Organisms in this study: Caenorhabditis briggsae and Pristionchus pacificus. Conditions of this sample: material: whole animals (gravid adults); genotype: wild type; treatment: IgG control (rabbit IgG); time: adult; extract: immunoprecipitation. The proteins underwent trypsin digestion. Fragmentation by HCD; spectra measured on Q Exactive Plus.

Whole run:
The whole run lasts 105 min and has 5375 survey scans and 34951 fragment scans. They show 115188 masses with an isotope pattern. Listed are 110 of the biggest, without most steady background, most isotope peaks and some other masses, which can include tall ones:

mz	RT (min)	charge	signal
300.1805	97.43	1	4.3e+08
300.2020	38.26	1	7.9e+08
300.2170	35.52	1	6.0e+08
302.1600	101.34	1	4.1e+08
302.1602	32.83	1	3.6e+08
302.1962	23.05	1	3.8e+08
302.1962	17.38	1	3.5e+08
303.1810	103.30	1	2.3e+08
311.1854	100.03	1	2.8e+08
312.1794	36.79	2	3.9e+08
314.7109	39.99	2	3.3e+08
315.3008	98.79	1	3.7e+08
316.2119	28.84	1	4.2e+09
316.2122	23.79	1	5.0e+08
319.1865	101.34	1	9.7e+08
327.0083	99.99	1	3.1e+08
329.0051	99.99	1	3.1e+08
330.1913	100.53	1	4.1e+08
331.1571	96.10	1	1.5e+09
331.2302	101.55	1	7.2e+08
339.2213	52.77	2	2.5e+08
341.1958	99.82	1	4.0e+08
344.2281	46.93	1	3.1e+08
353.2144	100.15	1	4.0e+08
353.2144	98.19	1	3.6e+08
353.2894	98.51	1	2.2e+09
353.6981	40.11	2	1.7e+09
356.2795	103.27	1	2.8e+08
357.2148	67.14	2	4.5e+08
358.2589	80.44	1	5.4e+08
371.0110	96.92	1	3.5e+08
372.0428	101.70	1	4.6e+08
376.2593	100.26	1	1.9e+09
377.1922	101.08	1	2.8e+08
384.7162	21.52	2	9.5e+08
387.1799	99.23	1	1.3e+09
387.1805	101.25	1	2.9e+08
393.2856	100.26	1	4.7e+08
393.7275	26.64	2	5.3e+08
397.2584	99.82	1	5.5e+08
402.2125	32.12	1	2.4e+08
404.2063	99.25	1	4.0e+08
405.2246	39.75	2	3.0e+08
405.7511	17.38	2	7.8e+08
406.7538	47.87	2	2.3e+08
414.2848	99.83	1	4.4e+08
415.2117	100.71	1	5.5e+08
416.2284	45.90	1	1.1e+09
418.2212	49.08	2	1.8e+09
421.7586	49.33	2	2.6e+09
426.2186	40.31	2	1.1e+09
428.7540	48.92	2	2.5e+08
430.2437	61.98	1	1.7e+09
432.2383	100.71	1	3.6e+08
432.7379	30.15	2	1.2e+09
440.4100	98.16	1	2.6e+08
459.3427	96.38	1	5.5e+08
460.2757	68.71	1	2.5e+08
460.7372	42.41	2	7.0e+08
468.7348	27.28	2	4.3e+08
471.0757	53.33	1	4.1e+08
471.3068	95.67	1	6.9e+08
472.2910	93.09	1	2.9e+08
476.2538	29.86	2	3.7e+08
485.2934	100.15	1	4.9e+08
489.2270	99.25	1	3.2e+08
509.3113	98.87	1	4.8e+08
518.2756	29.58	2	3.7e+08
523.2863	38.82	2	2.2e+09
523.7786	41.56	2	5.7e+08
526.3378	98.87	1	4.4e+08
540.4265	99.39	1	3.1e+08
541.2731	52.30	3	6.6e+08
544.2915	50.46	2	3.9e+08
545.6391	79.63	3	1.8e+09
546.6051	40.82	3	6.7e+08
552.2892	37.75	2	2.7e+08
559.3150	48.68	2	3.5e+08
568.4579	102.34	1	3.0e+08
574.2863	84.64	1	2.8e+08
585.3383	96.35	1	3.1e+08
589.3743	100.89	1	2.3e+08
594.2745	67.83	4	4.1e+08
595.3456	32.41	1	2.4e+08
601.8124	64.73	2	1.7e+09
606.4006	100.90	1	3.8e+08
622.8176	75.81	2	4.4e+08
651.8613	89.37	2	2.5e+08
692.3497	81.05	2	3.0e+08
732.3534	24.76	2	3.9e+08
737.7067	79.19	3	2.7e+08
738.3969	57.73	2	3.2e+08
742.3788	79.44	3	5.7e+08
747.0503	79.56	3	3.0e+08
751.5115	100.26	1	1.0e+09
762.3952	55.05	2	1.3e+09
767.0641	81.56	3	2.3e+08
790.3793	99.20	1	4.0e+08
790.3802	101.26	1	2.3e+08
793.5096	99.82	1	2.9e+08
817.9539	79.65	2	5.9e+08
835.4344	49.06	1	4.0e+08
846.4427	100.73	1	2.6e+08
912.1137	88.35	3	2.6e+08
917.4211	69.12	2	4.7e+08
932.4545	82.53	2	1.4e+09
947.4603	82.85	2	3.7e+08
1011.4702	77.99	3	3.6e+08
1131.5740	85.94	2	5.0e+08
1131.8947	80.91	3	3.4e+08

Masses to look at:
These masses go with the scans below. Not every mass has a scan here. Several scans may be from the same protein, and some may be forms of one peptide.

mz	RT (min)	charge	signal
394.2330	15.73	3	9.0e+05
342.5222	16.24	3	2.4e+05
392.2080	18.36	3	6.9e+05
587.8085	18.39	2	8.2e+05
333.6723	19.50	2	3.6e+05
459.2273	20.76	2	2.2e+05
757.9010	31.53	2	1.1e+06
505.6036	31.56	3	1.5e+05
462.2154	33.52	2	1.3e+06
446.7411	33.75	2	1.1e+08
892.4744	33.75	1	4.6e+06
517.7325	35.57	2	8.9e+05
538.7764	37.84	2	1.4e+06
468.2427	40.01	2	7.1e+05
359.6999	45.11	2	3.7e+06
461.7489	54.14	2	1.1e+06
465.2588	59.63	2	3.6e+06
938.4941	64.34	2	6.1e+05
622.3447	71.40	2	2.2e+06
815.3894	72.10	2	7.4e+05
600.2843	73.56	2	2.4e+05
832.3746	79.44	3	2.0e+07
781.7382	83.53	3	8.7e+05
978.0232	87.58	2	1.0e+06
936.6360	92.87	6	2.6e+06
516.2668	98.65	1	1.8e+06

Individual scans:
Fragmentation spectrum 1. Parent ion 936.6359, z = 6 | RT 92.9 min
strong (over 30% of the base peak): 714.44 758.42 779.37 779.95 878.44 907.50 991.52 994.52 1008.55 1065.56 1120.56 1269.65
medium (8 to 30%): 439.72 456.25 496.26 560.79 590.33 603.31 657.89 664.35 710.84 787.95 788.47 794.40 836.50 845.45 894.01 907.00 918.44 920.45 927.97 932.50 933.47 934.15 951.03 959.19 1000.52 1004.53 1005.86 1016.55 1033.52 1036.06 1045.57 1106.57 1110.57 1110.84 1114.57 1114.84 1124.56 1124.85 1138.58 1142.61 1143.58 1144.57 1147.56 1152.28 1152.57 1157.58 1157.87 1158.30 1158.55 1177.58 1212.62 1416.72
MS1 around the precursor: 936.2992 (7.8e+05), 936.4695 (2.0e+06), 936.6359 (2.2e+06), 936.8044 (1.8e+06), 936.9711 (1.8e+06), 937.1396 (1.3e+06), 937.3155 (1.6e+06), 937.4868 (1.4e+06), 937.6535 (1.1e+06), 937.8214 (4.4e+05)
First choice: no peptide assigned

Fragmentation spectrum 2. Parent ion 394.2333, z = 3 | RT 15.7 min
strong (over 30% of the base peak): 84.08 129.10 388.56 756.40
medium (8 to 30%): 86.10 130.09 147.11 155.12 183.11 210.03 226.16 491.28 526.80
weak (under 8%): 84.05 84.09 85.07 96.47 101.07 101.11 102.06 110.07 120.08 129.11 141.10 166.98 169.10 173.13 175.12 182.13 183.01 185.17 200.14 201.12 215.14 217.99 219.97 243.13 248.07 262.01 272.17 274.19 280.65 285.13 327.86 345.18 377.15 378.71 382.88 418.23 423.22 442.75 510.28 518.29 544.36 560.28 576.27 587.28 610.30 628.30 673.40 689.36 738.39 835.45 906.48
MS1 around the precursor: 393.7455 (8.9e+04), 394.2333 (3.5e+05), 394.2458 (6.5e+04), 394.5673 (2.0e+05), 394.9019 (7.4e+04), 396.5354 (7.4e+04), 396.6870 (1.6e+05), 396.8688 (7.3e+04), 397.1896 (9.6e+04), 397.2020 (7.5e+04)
First choice: KAPKPVHFEK (prob. 99%)
From: RNA binding protein (WBGene00281654, A0A2A6BIL2, Pristionchus pacificus)
Peak identities: 147.11: y(1), 423.22: y(3), 560.28: y(4), 280.65: y(4)²⁺, 756.40: y(6), 378.71: y(6)²⁺, 442.75: y(7)²⁺, 491.28: y(8)²⁺, 327.86: y(8)³⁺, 526.80: y(9)²⁺, 200.14: b(2), 129.10: y(1)-H2O, 130.09: y(1)-NH3, 738.39: y(6)-H2O, 518.29: y(9)-NH3²⁺, 182.13: b(2)-H2O, 183.11: b(2)-NH3, 101.11: a(1), 388.56: precursor-NH3³⁺, 610.30: internal PVHFE, 84.05: immonium E-H2O, 84.08: immonium K-NH3, 102.06: immonium E, 110.07: immonium H, 120.08: immonium F

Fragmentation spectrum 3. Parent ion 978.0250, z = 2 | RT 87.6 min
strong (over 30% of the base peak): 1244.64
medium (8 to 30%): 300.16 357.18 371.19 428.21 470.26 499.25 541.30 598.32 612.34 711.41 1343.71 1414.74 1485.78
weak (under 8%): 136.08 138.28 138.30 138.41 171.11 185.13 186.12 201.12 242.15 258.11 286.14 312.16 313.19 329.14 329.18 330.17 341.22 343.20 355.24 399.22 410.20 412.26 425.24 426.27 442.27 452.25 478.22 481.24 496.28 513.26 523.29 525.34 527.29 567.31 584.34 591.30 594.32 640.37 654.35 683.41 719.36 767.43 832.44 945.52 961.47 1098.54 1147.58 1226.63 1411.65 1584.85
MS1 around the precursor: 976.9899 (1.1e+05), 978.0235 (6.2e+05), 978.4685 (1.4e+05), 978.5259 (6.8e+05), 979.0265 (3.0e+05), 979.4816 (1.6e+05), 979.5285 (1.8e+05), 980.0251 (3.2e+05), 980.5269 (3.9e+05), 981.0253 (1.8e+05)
First choice: IADAVAAVPSDIIQLSEDK (prob. 99%)
From: RNA binding protein (WBGene00281654, A0A2A6BIL2, Pristionchus pacificus)
Peak identities: 478.22: y(4), 591.30: y(5), 719.36: y(6), 832.44: y(7), 945.52: y(8), 1147.58: y(10), 1244.64: y(11), 1343.71: y(12), 1414.74: y(13), 1485.78: y(14), 1584.85: y(15), 185.13: b(2), 300.16: b(3), 371.19: b(4), 470.26: b(5), 541.30: b(6), 612.34: b(7), 711.41: b(8), 1226.63: y(11)-H2O, 452.25: b(5)-H2O, 523.29: b(6)-H2O, 594.32: b(7)-H2O, 343.20: a(4), 442.27: a(5), 584.34: a(7), 683.41: a(8), 171.11: internal AV, 201.12: internal LS, 242.15: internal IQ, 258.11: internal ADA, 286.14: internal DAV, 312.16: internal LSE-H2O, 313.19: internal AVAA, 329.18: internal QLS, 330.17: internal LSE, 341.22: internal VAAV, 355.24: internal IIQ, 357.18: internal ADAV, 654.35: internal PSDIIQ

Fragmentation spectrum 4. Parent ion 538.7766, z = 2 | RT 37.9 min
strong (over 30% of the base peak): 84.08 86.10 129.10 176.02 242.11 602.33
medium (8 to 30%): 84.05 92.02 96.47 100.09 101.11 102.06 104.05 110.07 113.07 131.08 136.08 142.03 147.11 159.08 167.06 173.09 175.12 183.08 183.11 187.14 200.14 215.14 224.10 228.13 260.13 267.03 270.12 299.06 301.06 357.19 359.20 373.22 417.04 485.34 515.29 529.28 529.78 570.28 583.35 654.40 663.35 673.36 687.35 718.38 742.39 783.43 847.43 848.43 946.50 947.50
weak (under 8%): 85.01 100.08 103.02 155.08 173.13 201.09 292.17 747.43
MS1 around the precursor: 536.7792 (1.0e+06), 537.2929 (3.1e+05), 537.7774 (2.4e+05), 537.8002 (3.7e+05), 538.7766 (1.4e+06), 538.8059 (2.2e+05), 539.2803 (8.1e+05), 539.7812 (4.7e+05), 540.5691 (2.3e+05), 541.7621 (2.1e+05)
First choice: EAEMMPLKK (prob. 65%); else none of these (prob. 35%)
From: Aqp-7 (WBGene00092662, A0A2A6CY18, Pristionchus pacificus), if the peptide is right
Peak identities: 147.11: y(1), 485.34: y(4), 747.43: y(6), 947.50: y(8), 201.09: b(2), 129.10: y(1)-H2O, 183.08: b(2)-H2O, 102.06: a(1), 173.09: a(2), 529.78: precursor-H2O²⁺, 84.05: immonium E-H2O, 84.08: immonium K-NH3, 86.10: immonium L/I, 101.11: immonium K, 104.05: immonium M
Probable second peptide in the scan: TSTLASGVPSR [z=2] - 175.12: y(1), 359.20: y(3), 515.29: y(5), 602.33: y(6), 673.36: y(7)

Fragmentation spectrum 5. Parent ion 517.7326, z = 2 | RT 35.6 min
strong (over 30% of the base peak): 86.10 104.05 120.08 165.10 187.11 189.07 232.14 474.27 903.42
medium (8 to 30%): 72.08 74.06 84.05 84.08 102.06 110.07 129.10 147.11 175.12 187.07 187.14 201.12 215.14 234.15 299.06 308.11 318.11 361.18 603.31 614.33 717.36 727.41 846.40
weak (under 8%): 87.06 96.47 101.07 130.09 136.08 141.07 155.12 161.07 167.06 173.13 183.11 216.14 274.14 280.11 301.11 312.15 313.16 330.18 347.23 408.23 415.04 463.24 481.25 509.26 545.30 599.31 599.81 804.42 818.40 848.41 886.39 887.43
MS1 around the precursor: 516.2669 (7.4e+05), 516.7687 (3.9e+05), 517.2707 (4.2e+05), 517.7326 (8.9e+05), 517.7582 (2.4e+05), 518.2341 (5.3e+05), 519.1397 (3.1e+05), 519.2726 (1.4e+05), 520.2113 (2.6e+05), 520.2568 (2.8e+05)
First choice: MGENELEGR (prob. 99%)
From: RNA binding protein (WBGene00281654, A0A2A6BIL2, Pristionchus pacificus)
Peak identities: 175.12: y(1), 232.14: y(2), 361.18: y(3), 474.27: y(4), 603.31: y(5), 717.36: y(6), 846.40: y(7), 903.42: y(8), 189.07: b(2), 318.11: b(3), 886.39: y(8)-NH3, 161.07: a(2), 187.07: internal GE, 301.11: internal GEN, 84.05: immonium E-H2O, 86.10: immonium L/I, 87.06: immonium N, 102.06: immonium E, 104.05: immonium M

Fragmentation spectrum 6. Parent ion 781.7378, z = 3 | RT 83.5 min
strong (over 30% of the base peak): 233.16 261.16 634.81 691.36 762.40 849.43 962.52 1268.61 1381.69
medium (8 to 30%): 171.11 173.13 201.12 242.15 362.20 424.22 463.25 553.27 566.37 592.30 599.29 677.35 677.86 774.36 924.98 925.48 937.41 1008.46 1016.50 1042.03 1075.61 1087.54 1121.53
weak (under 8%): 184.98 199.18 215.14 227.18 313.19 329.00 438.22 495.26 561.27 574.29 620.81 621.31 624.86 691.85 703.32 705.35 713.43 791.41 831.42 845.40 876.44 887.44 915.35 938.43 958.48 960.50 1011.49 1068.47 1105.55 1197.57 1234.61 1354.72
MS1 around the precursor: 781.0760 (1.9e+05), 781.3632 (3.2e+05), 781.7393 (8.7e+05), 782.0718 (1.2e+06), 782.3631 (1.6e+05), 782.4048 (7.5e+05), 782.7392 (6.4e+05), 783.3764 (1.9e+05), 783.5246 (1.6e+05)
First choice: FLYAPHGPQADAIISAVETNTK (prob. 99%)
From: Receptor expression-enhancing protein (WBGene00102282, A0A2A6C5B5, Pristionchus pacificus)
Peak identities: 362.20: y(3), 463.25: y(4), 592.30: y(5), 691.36: y(6), 762.40: y(7), 849.43: y(8), 962.52: y(9), 1075.61: y(10), 924.98: y(18)²⁺, 960.50: y(19)²⁺, 1042.03: y(20)²⁺, 261.16: b(2), 424.22: b(3), 495.26: b(4), 1197.57: b(11), 599.29: b(11)²⁺, 1268.61: b(12), 634.81: b(12)²⁺, 1381.69: b(13), 791.41: b(15)²⁺, 574.29: y(5)-H2O, 831.42: y(8)-H2O, 233.16: a(2), 171.11: internal AV, 173.13: internal IS-CO, 199.18: internal II-CO, 201.12: internal IS, 227.18: internal II, 925.48: y(18)²⁺+i

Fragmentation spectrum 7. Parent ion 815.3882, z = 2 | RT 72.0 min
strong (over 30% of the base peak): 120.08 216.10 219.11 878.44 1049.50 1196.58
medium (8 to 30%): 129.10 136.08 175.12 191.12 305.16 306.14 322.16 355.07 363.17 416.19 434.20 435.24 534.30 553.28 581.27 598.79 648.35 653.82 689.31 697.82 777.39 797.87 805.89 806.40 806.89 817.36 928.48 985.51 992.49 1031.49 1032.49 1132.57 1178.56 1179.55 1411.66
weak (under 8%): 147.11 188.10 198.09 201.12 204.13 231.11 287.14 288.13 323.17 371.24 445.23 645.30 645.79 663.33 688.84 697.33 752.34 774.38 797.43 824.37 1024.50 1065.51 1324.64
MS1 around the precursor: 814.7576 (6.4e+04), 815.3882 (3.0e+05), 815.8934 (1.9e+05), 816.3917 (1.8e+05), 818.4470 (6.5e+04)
First choice: FASQFGNTENVLM(+15.99)R (prob. 99%)
From: RNA binding protein (WBGene00281654, A0A2A6BIL2, Pristionchus pacificus)
Peak identities: 175.12: y(1), 322.16: y(2), 435.24: y(3), 534.30: y(4), 648.35: y(5), 777.39: y(6), 878.44: y(7), 992.49: y(8), 1049.50: y(9), 1196.58: y(10), 598.79: y(10)²⁺, 1324.64: y(11), 1411.66: y(12), 219.11: b(2), 306.14: b(3), 434.20: b(4), 581.27: b(5), 752.34: b(7), 371.24: y(3)-CH4SO, 928.48: y(8)-CH4SO, 985.51: y(9)-CH4SO, 1031.49: y(9)-H2O, 1032.49: y(9)-NH3, 1132.57: y(10)-CH4SO, 1178.56: y(10)-H2O, 1179.55: y(10)-NH3, 653.82: y(11)-H2O²⁺, 697.33: y(12)-H2O²⁺, 697.82: y(12)-NH3²⁺, 288.13: b(3)-H2O, 416.19: b(4)-H2O, 191.12: a(2), 553.28: a(5), 188.10: internal SQ-CO, 198.09: internal SQ-H2O, 216.10: internal SQ, 287.14: internal ASQ, 363.17: internal SQF, 120.08: immonium F

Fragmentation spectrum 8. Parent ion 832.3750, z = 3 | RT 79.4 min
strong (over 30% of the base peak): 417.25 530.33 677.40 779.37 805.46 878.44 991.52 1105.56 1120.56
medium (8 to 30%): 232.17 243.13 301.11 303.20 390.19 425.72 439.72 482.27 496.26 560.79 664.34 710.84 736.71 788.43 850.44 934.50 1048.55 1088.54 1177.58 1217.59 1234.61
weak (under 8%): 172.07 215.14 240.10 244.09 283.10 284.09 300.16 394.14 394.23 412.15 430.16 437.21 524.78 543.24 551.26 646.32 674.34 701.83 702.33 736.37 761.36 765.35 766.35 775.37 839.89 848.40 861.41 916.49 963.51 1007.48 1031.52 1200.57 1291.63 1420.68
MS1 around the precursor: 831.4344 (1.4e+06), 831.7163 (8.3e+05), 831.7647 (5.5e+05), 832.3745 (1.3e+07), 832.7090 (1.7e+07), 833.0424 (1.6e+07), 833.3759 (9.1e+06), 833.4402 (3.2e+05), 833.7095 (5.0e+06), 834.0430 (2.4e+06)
First choice: DDQSAENGQKPGDC(+57.02)IC(+57.02)KPGFGGR as its M+2 isotope (prob. 45%); else none of these (prob. 55%)
From: Protein CBR-LAM-3 (lam-3, A8WKH5, Caenorhabditis briggsae), if the peptide is right
Peak identities: 878.44: y(8), 439.72: y(8)²⁺, 991.52: y(9), 496.26: y(9)²⁺, 710.84: y(13)²⁺, 861.41: y(8)-NH3, 701.83: y(13)-H2O²⁺, 283.10: internal ENG-H2O, 301.11: internal ENG, 702.33: y(13)-H2O²⁺+i

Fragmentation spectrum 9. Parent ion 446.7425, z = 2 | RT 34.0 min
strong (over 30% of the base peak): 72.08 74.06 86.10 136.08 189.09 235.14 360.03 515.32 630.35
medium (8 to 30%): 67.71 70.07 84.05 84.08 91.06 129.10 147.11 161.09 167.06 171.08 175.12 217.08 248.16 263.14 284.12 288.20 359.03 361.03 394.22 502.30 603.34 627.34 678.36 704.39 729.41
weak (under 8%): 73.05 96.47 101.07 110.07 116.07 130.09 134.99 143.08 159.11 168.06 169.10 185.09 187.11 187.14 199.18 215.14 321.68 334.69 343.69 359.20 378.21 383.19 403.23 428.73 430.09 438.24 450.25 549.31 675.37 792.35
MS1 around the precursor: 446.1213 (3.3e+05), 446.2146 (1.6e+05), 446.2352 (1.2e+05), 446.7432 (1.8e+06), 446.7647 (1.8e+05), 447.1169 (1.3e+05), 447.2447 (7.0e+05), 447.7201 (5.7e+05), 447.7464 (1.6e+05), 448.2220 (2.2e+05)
First choice: YVDPAVTK (prob. 85%); else none of these (prob. 15%)
From: Receptor expression-enhancing protein (WBGene00102282, A0A2A6C5B5, Pristionchus pacificus)
Peak identities: 147.11: y(1), 248.16: y(2), 515.32: y(5), 630.35: y(6), 729.41: y(7), 263.14: b(2), 129.10: y(1)-H2O, 130.09: y(1)-NH3, 235.14: a(2), 284.12: internal DPA, 383.19: internal VDPA, 70.07: immonium P, 72.08: immonium V, 74.06: immonium T, 84.08: immonium K-NH3, 136.08: immonium Y

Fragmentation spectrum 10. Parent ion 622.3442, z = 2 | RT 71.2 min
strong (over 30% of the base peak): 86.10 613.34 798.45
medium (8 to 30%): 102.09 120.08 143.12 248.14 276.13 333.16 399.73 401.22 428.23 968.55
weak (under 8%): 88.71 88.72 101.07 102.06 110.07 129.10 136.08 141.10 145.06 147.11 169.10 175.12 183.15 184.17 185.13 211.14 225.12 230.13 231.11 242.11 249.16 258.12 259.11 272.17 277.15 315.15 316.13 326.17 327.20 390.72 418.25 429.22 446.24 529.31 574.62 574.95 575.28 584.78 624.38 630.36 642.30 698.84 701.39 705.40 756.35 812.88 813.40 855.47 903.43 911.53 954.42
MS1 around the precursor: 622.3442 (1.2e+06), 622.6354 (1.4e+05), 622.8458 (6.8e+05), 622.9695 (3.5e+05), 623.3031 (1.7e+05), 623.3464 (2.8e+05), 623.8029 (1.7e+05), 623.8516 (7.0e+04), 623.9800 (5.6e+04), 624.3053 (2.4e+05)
First choice: QFGIPATTGVPR (prob. 99%)
From: Protein CBR-LAM-3 (lam-3, A8WKH5, Caenorhabditis briggsae)
Peak identities: 175.12: y(1), 272.17: y(2), 529.31: y(5), 630.36: y(6), 701.39: y(7), 798.45: y(8), 399.73: y(8)²⁺, 911.53: y(9), 968.55: y(10), 276.13: b(2), 333.16: b(3), 446.24: b(4), 390.72: y(8)-H2O²⁺, 258.12: b(2)-H2O, 259.11: b(2)-NH3, 315.15: b(3)-H2O, 316.13: b(3)-NH3, 428.23: b(4)-H2O, 101.07: a(1), 248.14: a(2), 418.25: a(4), 613.34: precursor-H2O²⁺, 141.10: internal PA-CO, 169.10: internal PA, 183.15: internal IP-CO, 211.14: internal IP, 86.10: immonium L/I, 120.08: immonium F

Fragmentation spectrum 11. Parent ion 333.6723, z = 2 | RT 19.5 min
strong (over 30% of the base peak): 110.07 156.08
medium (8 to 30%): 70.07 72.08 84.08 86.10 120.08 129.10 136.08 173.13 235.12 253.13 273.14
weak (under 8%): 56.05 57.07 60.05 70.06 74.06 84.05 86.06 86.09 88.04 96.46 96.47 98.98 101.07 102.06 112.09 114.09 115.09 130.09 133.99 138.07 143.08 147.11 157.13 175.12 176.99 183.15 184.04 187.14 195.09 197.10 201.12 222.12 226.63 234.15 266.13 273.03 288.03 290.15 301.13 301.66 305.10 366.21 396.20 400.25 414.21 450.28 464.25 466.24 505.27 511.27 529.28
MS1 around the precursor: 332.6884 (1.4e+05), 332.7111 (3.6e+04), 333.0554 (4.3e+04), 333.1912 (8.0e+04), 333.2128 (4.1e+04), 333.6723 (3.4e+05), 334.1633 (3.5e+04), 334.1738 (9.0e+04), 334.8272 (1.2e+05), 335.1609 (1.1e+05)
First choice: not identified

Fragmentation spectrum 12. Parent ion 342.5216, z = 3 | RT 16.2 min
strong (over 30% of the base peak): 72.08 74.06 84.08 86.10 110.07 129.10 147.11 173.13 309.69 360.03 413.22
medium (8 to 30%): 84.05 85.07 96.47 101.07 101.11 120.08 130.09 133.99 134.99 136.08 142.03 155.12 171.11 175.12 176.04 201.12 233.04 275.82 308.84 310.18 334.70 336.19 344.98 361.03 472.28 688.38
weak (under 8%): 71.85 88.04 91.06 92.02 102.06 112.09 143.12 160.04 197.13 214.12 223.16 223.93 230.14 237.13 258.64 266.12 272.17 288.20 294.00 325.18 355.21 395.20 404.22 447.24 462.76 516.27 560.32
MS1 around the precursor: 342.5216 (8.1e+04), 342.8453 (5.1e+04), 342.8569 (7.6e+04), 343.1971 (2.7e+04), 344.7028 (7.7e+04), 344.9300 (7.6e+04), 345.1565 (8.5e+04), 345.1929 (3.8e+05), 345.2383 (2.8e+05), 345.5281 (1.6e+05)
First choice: TVHQLHYK (prob. 99%)
From: Tyrosine phosphatase (WBGene00091146, A0A8R1Y4B6, Pristionchus pacificus)
Peak identities: 147.11: y(1), 74.06: y(1)²⁺, 310.18: y(2), 447.24: y(3), 560.32: y(4), 688.38: y(5), 413.22: y(6)²⁺, 275.82: y(6)³⁺, 462.76: y(7)²⁺, 308.84: y(7)³⁺, 201.12: b(2), 129.10: y(1)-H2O, 130.09: y(1)-NH3, 173.13: a(2), 237.13: internal VH, 266.12: internal HQ, 516.27: internal HQLH, 72.08: immonium V, 84.05: immonium Q-NH3, 84.08: immonium K-NH3, 86.10: immonium L/I, 101.07: immonium Q, 101.11: immonium K, 110.07: immonium H, 136.08: immonium Y

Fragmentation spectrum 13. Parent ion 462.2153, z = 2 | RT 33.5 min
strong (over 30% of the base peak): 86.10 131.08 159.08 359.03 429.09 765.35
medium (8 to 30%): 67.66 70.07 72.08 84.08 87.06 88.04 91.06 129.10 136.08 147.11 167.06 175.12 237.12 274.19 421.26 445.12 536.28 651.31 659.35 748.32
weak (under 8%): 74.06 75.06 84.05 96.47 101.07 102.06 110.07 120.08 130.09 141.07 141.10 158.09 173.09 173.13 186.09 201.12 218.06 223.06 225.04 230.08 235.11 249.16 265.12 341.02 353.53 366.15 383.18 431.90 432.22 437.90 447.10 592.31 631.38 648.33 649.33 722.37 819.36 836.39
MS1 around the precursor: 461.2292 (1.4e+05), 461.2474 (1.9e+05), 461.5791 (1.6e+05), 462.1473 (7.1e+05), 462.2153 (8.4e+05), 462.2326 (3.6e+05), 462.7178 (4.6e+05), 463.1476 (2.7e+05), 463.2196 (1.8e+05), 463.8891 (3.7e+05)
First choice: SANDDFVR (prob. 99%)
From: Receptor expression-enhancing protein (WBGene00102282, A0A2A6C5B5, Pristionchus pacificus)
Peak identities: 175.12: y(1), 274.19: y(2), 421.26: y(3), 536.28: y(4), 651.31: y(5), 765.35: y(6), 383.18: y(6)²⁺, 836.39: y(7), 159.08: b(2), 158.09: y(1)-NH3, 748.32: y(6)-NH3, 819.36: y(7)-NH3, 141.07: b(2)-H2O, 131.08: a(2), 186.09: internal AN, 230.08: internal ND, 72.08: immonium V, 87.06: immonium N, 88.04: immonium D, 120.08: immonium F

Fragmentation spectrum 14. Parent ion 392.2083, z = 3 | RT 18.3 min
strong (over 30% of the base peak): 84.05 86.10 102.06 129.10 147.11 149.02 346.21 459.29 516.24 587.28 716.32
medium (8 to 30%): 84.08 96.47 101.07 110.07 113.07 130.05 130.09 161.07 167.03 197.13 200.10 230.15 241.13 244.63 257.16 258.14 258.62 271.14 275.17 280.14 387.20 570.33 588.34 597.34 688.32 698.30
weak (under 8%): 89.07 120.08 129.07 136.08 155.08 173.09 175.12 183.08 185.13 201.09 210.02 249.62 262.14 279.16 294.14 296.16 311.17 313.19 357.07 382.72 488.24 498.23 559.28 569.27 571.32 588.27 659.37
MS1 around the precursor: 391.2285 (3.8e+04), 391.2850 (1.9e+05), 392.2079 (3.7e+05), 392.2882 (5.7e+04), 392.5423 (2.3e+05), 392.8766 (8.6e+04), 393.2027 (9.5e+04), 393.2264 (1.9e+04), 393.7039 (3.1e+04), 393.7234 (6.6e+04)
First choice: TREEAEIAQK (prob. 99%)
From: RNA binding protein (WBGene00281654, A0A2A6BIL2, Pristionchus pacificus)
Peak identities: 147.11: y(1), 275.17: y(2), 346.21: y(3), 459.29: y(4), 230.15: y(4)²⁺, 588.34: y(5), 659.37: y(6), 387.20: b(3), 516.24: b(4), 258.62: b(4)²⁺, 587.28: b(5), 294.14: b(5)²⁺, 716.32: b(6), 129.10: y(1)-H2O, 130.09: y(1)-NH3, 257.16: y(2)-H2O, 258.14: y(2)-NH3, 570.33: y(5)-H2O, 241.13: b(2)-NH3, 498.23: b(4)-H2O, 249.62: b(4)-H2O²⁺, 569.27: b(5)-H2O, 698.30: b(6)-H2O, 488.24: a(4), 559.28: a(5), 688.32: a(6), 173.09: internal EA-CO, 183.08: internal EA-H2O, 185.13: internal IA, 200.10: internal AQ, 201.09: internal EA, 313.19: internal IAQ, 84.05: immonium E-H2O, 84.08: immonium K-NH3, 86.10: immonium L/I, 101.07: immonium Q, 102.06: immonium E

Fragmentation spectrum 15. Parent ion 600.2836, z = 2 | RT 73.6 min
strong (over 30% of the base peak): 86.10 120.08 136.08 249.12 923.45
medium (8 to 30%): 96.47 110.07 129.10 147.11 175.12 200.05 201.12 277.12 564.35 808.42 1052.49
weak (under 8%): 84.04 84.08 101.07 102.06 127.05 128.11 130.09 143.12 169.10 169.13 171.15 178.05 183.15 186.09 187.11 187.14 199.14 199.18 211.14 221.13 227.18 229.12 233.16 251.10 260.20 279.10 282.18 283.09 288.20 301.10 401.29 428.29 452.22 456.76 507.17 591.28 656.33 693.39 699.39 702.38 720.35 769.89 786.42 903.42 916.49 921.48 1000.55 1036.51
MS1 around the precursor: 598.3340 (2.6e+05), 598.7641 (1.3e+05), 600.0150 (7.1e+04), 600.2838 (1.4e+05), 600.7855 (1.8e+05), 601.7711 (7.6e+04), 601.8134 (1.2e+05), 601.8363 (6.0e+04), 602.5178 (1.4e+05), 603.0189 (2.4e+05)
First choice: FEDDEYLLR (prob. 99%)
From: Tyrosine phosphatase (WBGene00091146, A0A8R1Y4B6, Pristionchus pacificus)
Peak identities: 175.12: y(1), 288.20: y(2), 401.29: y(3), 564.35: y(4), 693.39: y(5), 808.42: y(6), 923.45: y(7), 1052.49: y(8), 277.12: b(2), 507.17: b(4), 249.12: a(2), 591.28: precursor-H2O²⁺, 199.18: internal LL-CO, 227.18: internal LL, 84.04: immonium E-H2O, 86.10: immonium L/I, 102.06: immonium E, 120.08: immonium F, 136.08: immonium Y

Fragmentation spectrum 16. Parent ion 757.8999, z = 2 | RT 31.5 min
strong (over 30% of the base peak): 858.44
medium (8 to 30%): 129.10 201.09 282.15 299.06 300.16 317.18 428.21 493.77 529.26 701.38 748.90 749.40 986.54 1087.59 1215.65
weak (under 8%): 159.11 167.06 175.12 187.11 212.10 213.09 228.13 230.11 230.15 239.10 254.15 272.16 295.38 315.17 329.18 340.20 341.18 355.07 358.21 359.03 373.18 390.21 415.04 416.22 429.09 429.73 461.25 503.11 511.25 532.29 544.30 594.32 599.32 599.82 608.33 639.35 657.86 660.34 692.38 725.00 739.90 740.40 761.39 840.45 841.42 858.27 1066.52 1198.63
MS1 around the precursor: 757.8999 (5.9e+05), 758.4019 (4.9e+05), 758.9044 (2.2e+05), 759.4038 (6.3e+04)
First choice: (+42.01)-ASVQTKPTQAASQR (prob. 99%)
From: Receptor expression-enhancing protein (WBGene00102282, A0A2A6C5B5, Pristionchus pacificus)
Peak identities: 175.12: y(1), 390.21: y(3), 461.25: y(4), 532.29: y(5), 660.34: y(6), 761.39: y(7), 858.44: y(8), 429.73: y(8)²⁺, 986.54: y(9), 493.77: y(9)²⁺, 1087.59: y(10), 544.30: y(10)²⁺, 1215.65: y(11), 608.33: y(11)²⁺, 657.86: y(12)²⁺, 701.38: y(13)²⁺, 201.09: b(2), 300.16: b(3), 428.21: b(4), 529.26: b(5), 373.18: y(3)-NH3, 841.42: y(8)-NH3, 599.32: y(11)-H2O²⁺, 599.82: y(11)-NH3²⁺, 692.38: y(13)-H2O²⁺, 282.15: b(3)-H2O, 511.25: b(5)-H2O, 639.35: b(6)-H2O, 272.16: a(3), 748.90: precursor-H2O²⁺, 159.11: internal SV-CO, 187.11: internal SV, 212.10: internal QT-H2O, 228.13: internal VQ, 230.11: internal QT, 230.15: internal TK, 315.17: internal SVQ, 329.18: internal VQT, 340.20: internal QTK-H2O, 358.21: internal QTK, 416.22: internal SVQT, 749.40: precursor-H2O²⁺+i

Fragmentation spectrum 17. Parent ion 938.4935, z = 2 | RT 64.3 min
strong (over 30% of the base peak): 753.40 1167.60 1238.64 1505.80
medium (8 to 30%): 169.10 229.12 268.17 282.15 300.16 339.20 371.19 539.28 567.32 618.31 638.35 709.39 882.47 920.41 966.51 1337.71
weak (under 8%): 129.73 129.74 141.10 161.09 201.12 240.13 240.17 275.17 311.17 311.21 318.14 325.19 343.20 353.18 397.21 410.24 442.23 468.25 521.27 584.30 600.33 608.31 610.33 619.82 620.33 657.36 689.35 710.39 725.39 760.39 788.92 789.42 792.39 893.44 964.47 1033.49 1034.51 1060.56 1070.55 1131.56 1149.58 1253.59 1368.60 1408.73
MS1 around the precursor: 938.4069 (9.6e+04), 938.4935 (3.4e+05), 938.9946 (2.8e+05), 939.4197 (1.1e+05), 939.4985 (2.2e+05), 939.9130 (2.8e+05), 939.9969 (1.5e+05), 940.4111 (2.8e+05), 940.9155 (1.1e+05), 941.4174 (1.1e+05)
First choice: EVAAPAVAPSTPGAGPIDGAK (prob. 99%)
From: Receptor expression-enhancing protein (WBGene00102282, A0A2A6C5B5, Pristionchus pacificus)
Peak identities: 275.17: y(3), 600.33: y(6), 657.36: y(7), 882.47: y(10), 1070.55: y(12), 1167.60: y(13), 584.30: y(13)²⁺, 1238.64: y(14), 619.82: y(14)²⁺, 1337.71: y(15), 1408.73: y(16), 1505.80: y(17), 753.40: y(17)²⁺, 788.92: y(18)²⁺, 229.12: b(2), 300.16: b(3), 371.19: b(4), 468.25: b(5), 539.28: b(6), 638.35: b(7), 709.39: b(8), 710.39: y(8)-H2O, 966.51: y(11)-NH3, 1149.58: y(13)-H2O, 282.15: b(3)-H2O, 353.18: b(4)-H2O, 521.27: b(6)-H2O, 620.33: b(7)-H2O, 201.12: a(2), 343.20: a(4), 141.10: internal AP-CO, 169.10: internal AP, 240.13: internal AAP, 268.17: internal PAV, 311.17: internal AAPA, 339.20: internal VAAP, 789.42: y(18)²⁺+i

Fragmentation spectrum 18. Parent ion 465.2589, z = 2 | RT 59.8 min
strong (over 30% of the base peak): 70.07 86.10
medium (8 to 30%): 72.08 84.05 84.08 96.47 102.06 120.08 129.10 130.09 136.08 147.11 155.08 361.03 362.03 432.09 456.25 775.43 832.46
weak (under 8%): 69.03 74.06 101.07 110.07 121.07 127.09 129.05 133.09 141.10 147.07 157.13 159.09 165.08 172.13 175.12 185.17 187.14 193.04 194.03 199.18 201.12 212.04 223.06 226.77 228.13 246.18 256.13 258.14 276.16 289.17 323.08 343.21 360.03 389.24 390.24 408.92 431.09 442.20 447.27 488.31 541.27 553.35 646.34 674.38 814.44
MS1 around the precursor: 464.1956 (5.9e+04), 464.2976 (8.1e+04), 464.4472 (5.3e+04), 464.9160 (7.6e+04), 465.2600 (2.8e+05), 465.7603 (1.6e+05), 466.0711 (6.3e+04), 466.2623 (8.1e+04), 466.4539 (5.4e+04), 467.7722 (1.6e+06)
First choice: PGTWVLEK (prob. 99%)
From: Protein CBR-LAM-3 (lam-3, A8WKH5, Caenorhabditis briggsae)
Peak identities: 147.11: y(1), 276.16: y(2), 389.24: y(3), 488.31: y(4), 674.38: y(5), 775.43: y(6), 832.46: y(7), 155.08: b(2), 256.13: b(3), 442.20: b(4), 541.27: b(5), 129.10: y(1)-H2O, 130.09: y(1)-NH3, 258.14: y(2)-H2O, 814.44: y(7)-H2O, 127.09: a(2), 228.13: a(3), 456.25: precursor-H2O²⁺, 70.07: immonium P, 72.08: immonium V, 74.06: immonium T, 84.05: immonium E-H2O, 84.08: immonium K-NH3, 86.10: immonium L/I, 102.06: immonium E, 159.09: immonium W

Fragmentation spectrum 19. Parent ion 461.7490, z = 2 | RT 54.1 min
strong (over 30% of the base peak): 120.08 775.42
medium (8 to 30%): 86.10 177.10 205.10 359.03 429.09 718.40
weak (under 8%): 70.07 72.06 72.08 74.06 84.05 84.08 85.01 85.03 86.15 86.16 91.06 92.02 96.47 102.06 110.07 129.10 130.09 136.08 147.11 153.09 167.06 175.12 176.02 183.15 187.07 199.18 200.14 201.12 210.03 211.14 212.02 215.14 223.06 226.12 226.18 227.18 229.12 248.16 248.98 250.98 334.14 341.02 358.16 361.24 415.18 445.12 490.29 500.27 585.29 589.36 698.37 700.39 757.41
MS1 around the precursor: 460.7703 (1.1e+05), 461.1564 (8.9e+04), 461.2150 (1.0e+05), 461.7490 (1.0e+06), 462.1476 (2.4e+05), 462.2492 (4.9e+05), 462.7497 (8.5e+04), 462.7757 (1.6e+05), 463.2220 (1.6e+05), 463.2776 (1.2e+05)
First choice: FGEVELTK (prob. 99%)
From: RNA binding protein (WBGene00281654, A0A2A6BIL2, Pristionchus pacificus)
Peak identities: 147.11: y(1), 248.16: y(2), 361.24: y(3), 490.29: y(4), 589.36: y(5), 718.40: y(6), 775.42: y(7), 205.10: b(2), 334.14: b(3), 129.10: y(1)-H2O, 130.09: y(1)-NH3, 700.39: y(6)-H2O, 757.41: y(7)-H2O, 177.10: a(2), 187.07: internal GE, 201.12: internal EV-CO, 215.14: internal LT, 229.12: internal EV, 358.16: internal EVE, 415.18: internal GEVE, 72.08: immonium V, 74.06: immonium T, 84.05: immonium E-H2O, 84.08: immonium K-NH3, 86.10: immonium L/I, 102.06: immonium E, 120.08: immonium F

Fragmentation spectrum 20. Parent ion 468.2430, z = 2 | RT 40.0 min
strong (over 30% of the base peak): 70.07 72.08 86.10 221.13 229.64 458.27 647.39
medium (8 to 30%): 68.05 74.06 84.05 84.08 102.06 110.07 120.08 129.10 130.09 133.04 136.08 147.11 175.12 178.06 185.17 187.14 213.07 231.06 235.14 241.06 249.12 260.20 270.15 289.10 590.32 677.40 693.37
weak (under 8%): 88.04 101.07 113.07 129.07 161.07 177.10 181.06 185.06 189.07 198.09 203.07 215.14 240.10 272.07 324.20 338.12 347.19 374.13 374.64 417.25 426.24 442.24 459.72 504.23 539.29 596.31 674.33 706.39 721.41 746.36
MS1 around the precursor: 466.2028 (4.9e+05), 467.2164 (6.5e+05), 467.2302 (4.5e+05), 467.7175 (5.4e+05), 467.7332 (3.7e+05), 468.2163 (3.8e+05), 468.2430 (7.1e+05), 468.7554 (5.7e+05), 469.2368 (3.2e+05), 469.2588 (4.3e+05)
First choice: no reliable match

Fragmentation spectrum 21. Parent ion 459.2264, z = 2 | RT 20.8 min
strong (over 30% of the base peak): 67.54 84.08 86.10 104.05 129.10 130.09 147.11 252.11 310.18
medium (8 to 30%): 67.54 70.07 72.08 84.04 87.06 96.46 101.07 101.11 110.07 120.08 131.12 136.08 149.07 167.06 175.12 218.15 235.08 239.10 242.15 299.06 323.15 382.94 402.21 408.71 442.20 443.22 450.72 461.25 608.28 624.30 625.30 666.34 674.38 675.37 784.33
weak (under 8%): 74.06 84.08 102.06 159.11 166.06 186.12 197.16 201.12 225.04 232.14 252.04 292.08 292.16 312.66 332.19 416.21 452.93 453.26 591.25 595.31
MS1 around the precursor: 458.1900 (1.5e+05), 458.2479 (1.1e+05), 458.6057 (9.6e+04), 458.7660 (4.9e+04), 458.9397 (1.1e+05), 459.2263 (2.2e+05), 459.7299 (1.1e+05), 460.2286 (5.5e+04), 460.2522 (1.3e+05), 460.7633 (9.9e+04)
First choice: NHAGLDYK (prob. 75%); else none of these (prob. 25%)
From: Phospholipase B-like (WBGene00092289, A0A2A6CD74, Pristionchus pacificus), if the peptide is right
Peak identities: 147.11: y(1), 310.18: y(2), 595.31: y(5), 666.34: y(6), 402.21: y(7)²⁺, 252.11: b(2), 323.15: b(3), 608.28: b(6), 129.10: y(1)-H2O, 130.09: y(1)-NH3, 292.16: y(2)-H2O, 235.08: b(2)-NH3, 591.25: b(6)-NH3, 87.06: a(1), 450.72: precursor-NH3²⁺, 242.15: internal AGL, 84.08: immonium K-NH3, 86.10: immonium L/I, 101.11: immonium K, 110.07: immonium H, 136.08: immonium Y

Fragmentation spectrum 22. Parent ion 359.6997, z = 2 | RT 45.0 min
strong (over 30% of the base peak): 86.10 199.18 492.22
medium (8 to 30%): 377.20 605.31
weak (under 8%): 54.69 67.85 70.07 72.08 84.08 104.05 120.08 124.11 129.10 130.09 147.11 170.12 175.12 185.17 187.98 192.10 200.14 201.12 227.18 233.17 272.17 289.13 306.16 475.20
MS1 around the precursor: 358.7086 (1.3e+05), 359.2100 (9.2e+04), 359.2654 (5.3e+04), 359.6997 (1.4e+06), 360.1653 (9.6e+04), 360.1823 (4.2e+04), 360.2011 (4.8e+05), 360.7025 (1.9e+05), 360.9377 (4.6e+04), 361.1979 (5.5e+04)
First choice: unassigned

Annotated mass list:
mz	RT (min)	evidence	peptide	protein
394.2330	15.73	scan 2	KAPKPVHFEK	RNA binding protein (A0A2A6BIL2)
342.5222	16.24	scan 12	TVHQLHYK	Tyrosine phosphatase (A0A8R1Y4B6)
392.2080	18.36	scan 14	TREEAEIAQK	RNA binding protein (A0A2A6BIL2)
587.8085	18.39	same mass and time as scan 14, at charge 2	TREEAEIAQK	RNA binding protein (A0A2A6BIL2)
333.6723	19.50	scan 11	unknown	-
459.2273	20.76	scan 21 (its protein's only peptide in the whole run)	NHAGLDYK (uncertain)	Phospholipase B-like (A0A2A6CD74), if the peptide is right (rests on one peptide)
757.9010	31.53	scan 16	(+42.01)-ASVQTKPTQAASQR	Receptor expression-enhancing protein (A0A2A6C5B5)
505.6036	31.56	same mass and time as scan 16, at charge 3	(+42.01)-ASVQTKPTQAASQR	Receptor expression-enhancing protein (A0A2A6C5B5)
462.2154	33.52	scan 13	SANDDFVR	Receptor expression-enhancing protein (A0A2A6C5B5)
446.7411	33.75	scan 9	YVDPAVTK	Receptor expression-enhancing protein (A0A2A6C5B5)
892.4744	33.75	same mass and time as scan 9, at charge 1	YVDPAVTK	Receptor expression-enhancing protein (A0A2A6C5B5)
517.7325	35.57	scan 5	MGENELEGR	RNA binding protein (A0A2A6BIL2)
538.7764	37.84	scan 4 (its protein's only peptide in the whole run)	EAEMMPLKK (uncertain)	Aqp-7 (A0A2A6CY18), if the peptide is right (rests on one peptide)
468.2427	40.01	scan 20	unknown	-
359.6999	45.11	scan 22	unknown	-
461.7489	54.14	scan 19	FGEVELTK	RNA binding protein (A0A2A6BIL2)
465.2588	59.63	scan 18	PGTWVLEK	lam-3
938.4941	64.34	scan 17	EVAAPAVAPSTPGAGPIDGAK	Receptor expression-enhancing protein (A0A2A6C5B5)
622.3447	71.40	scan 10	QFGIPATTGVPR	lam-3
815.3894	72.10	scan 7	FASQFGNTENVLM(+15.99)R	RNA binding protein (A0A2A6BIL2)
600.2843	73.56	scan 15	FEDDEYLLR	Tyrosine phosphatase (A0A8R1Y4B6)
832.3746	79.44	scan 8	DDQSAENGQKPGDC(+57.02)IC(+57.02)KPGFGGR as its M+2 isotope (only a guess)	lam-3, if the peptide is right
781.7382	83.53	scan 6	FLYAPHGPQADAIISAVETNTK	Receptor expression-enhancing protein (A0A2A6C5B5)
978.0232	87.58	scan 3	IADAVAAVPSDIIQLSEDK	RNA binding protein (A0A2A6BIL2)
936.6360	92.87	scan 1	unknown	-
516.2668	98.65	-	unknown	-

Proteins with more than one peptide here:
- Scans 2, 3, 5, 7, 14 and 19: 6 peptides of RNA binding protein (WBGene00281654, A0A2A6BIL2, Pristionchus pacificus). These scans cover residues 83-101, 145-158, 176-185, 190-197, 234-243 and 309-317 of its 386 residues.
- Scans 6, 9, 13, 16 and 17: 5 peptides of Receptor expression-enhancing protein (WBGene00102282, A0A2A6C5B5, Pristionchus pacificus). These scans cover residues 2-15, 19-69 and 177-184 of its 200 residues.
- Scans 10 and 18: 2 peptides of Protein CBR-LAM-3 (lam-3, A8WKH5, Caenorhabditis briggsae). These scans cover residues 159-166 and 189-200 of its 3141 residues. Scan 8 may belong here too.
- Scans 12 and 15: 2 peptides of Tyrosine phosphatase (WBGene00091146, A0A8R1Y4B6, Pristionchus pacificus). These scans cover residues 237-245 and 260-267 of its 510 residues.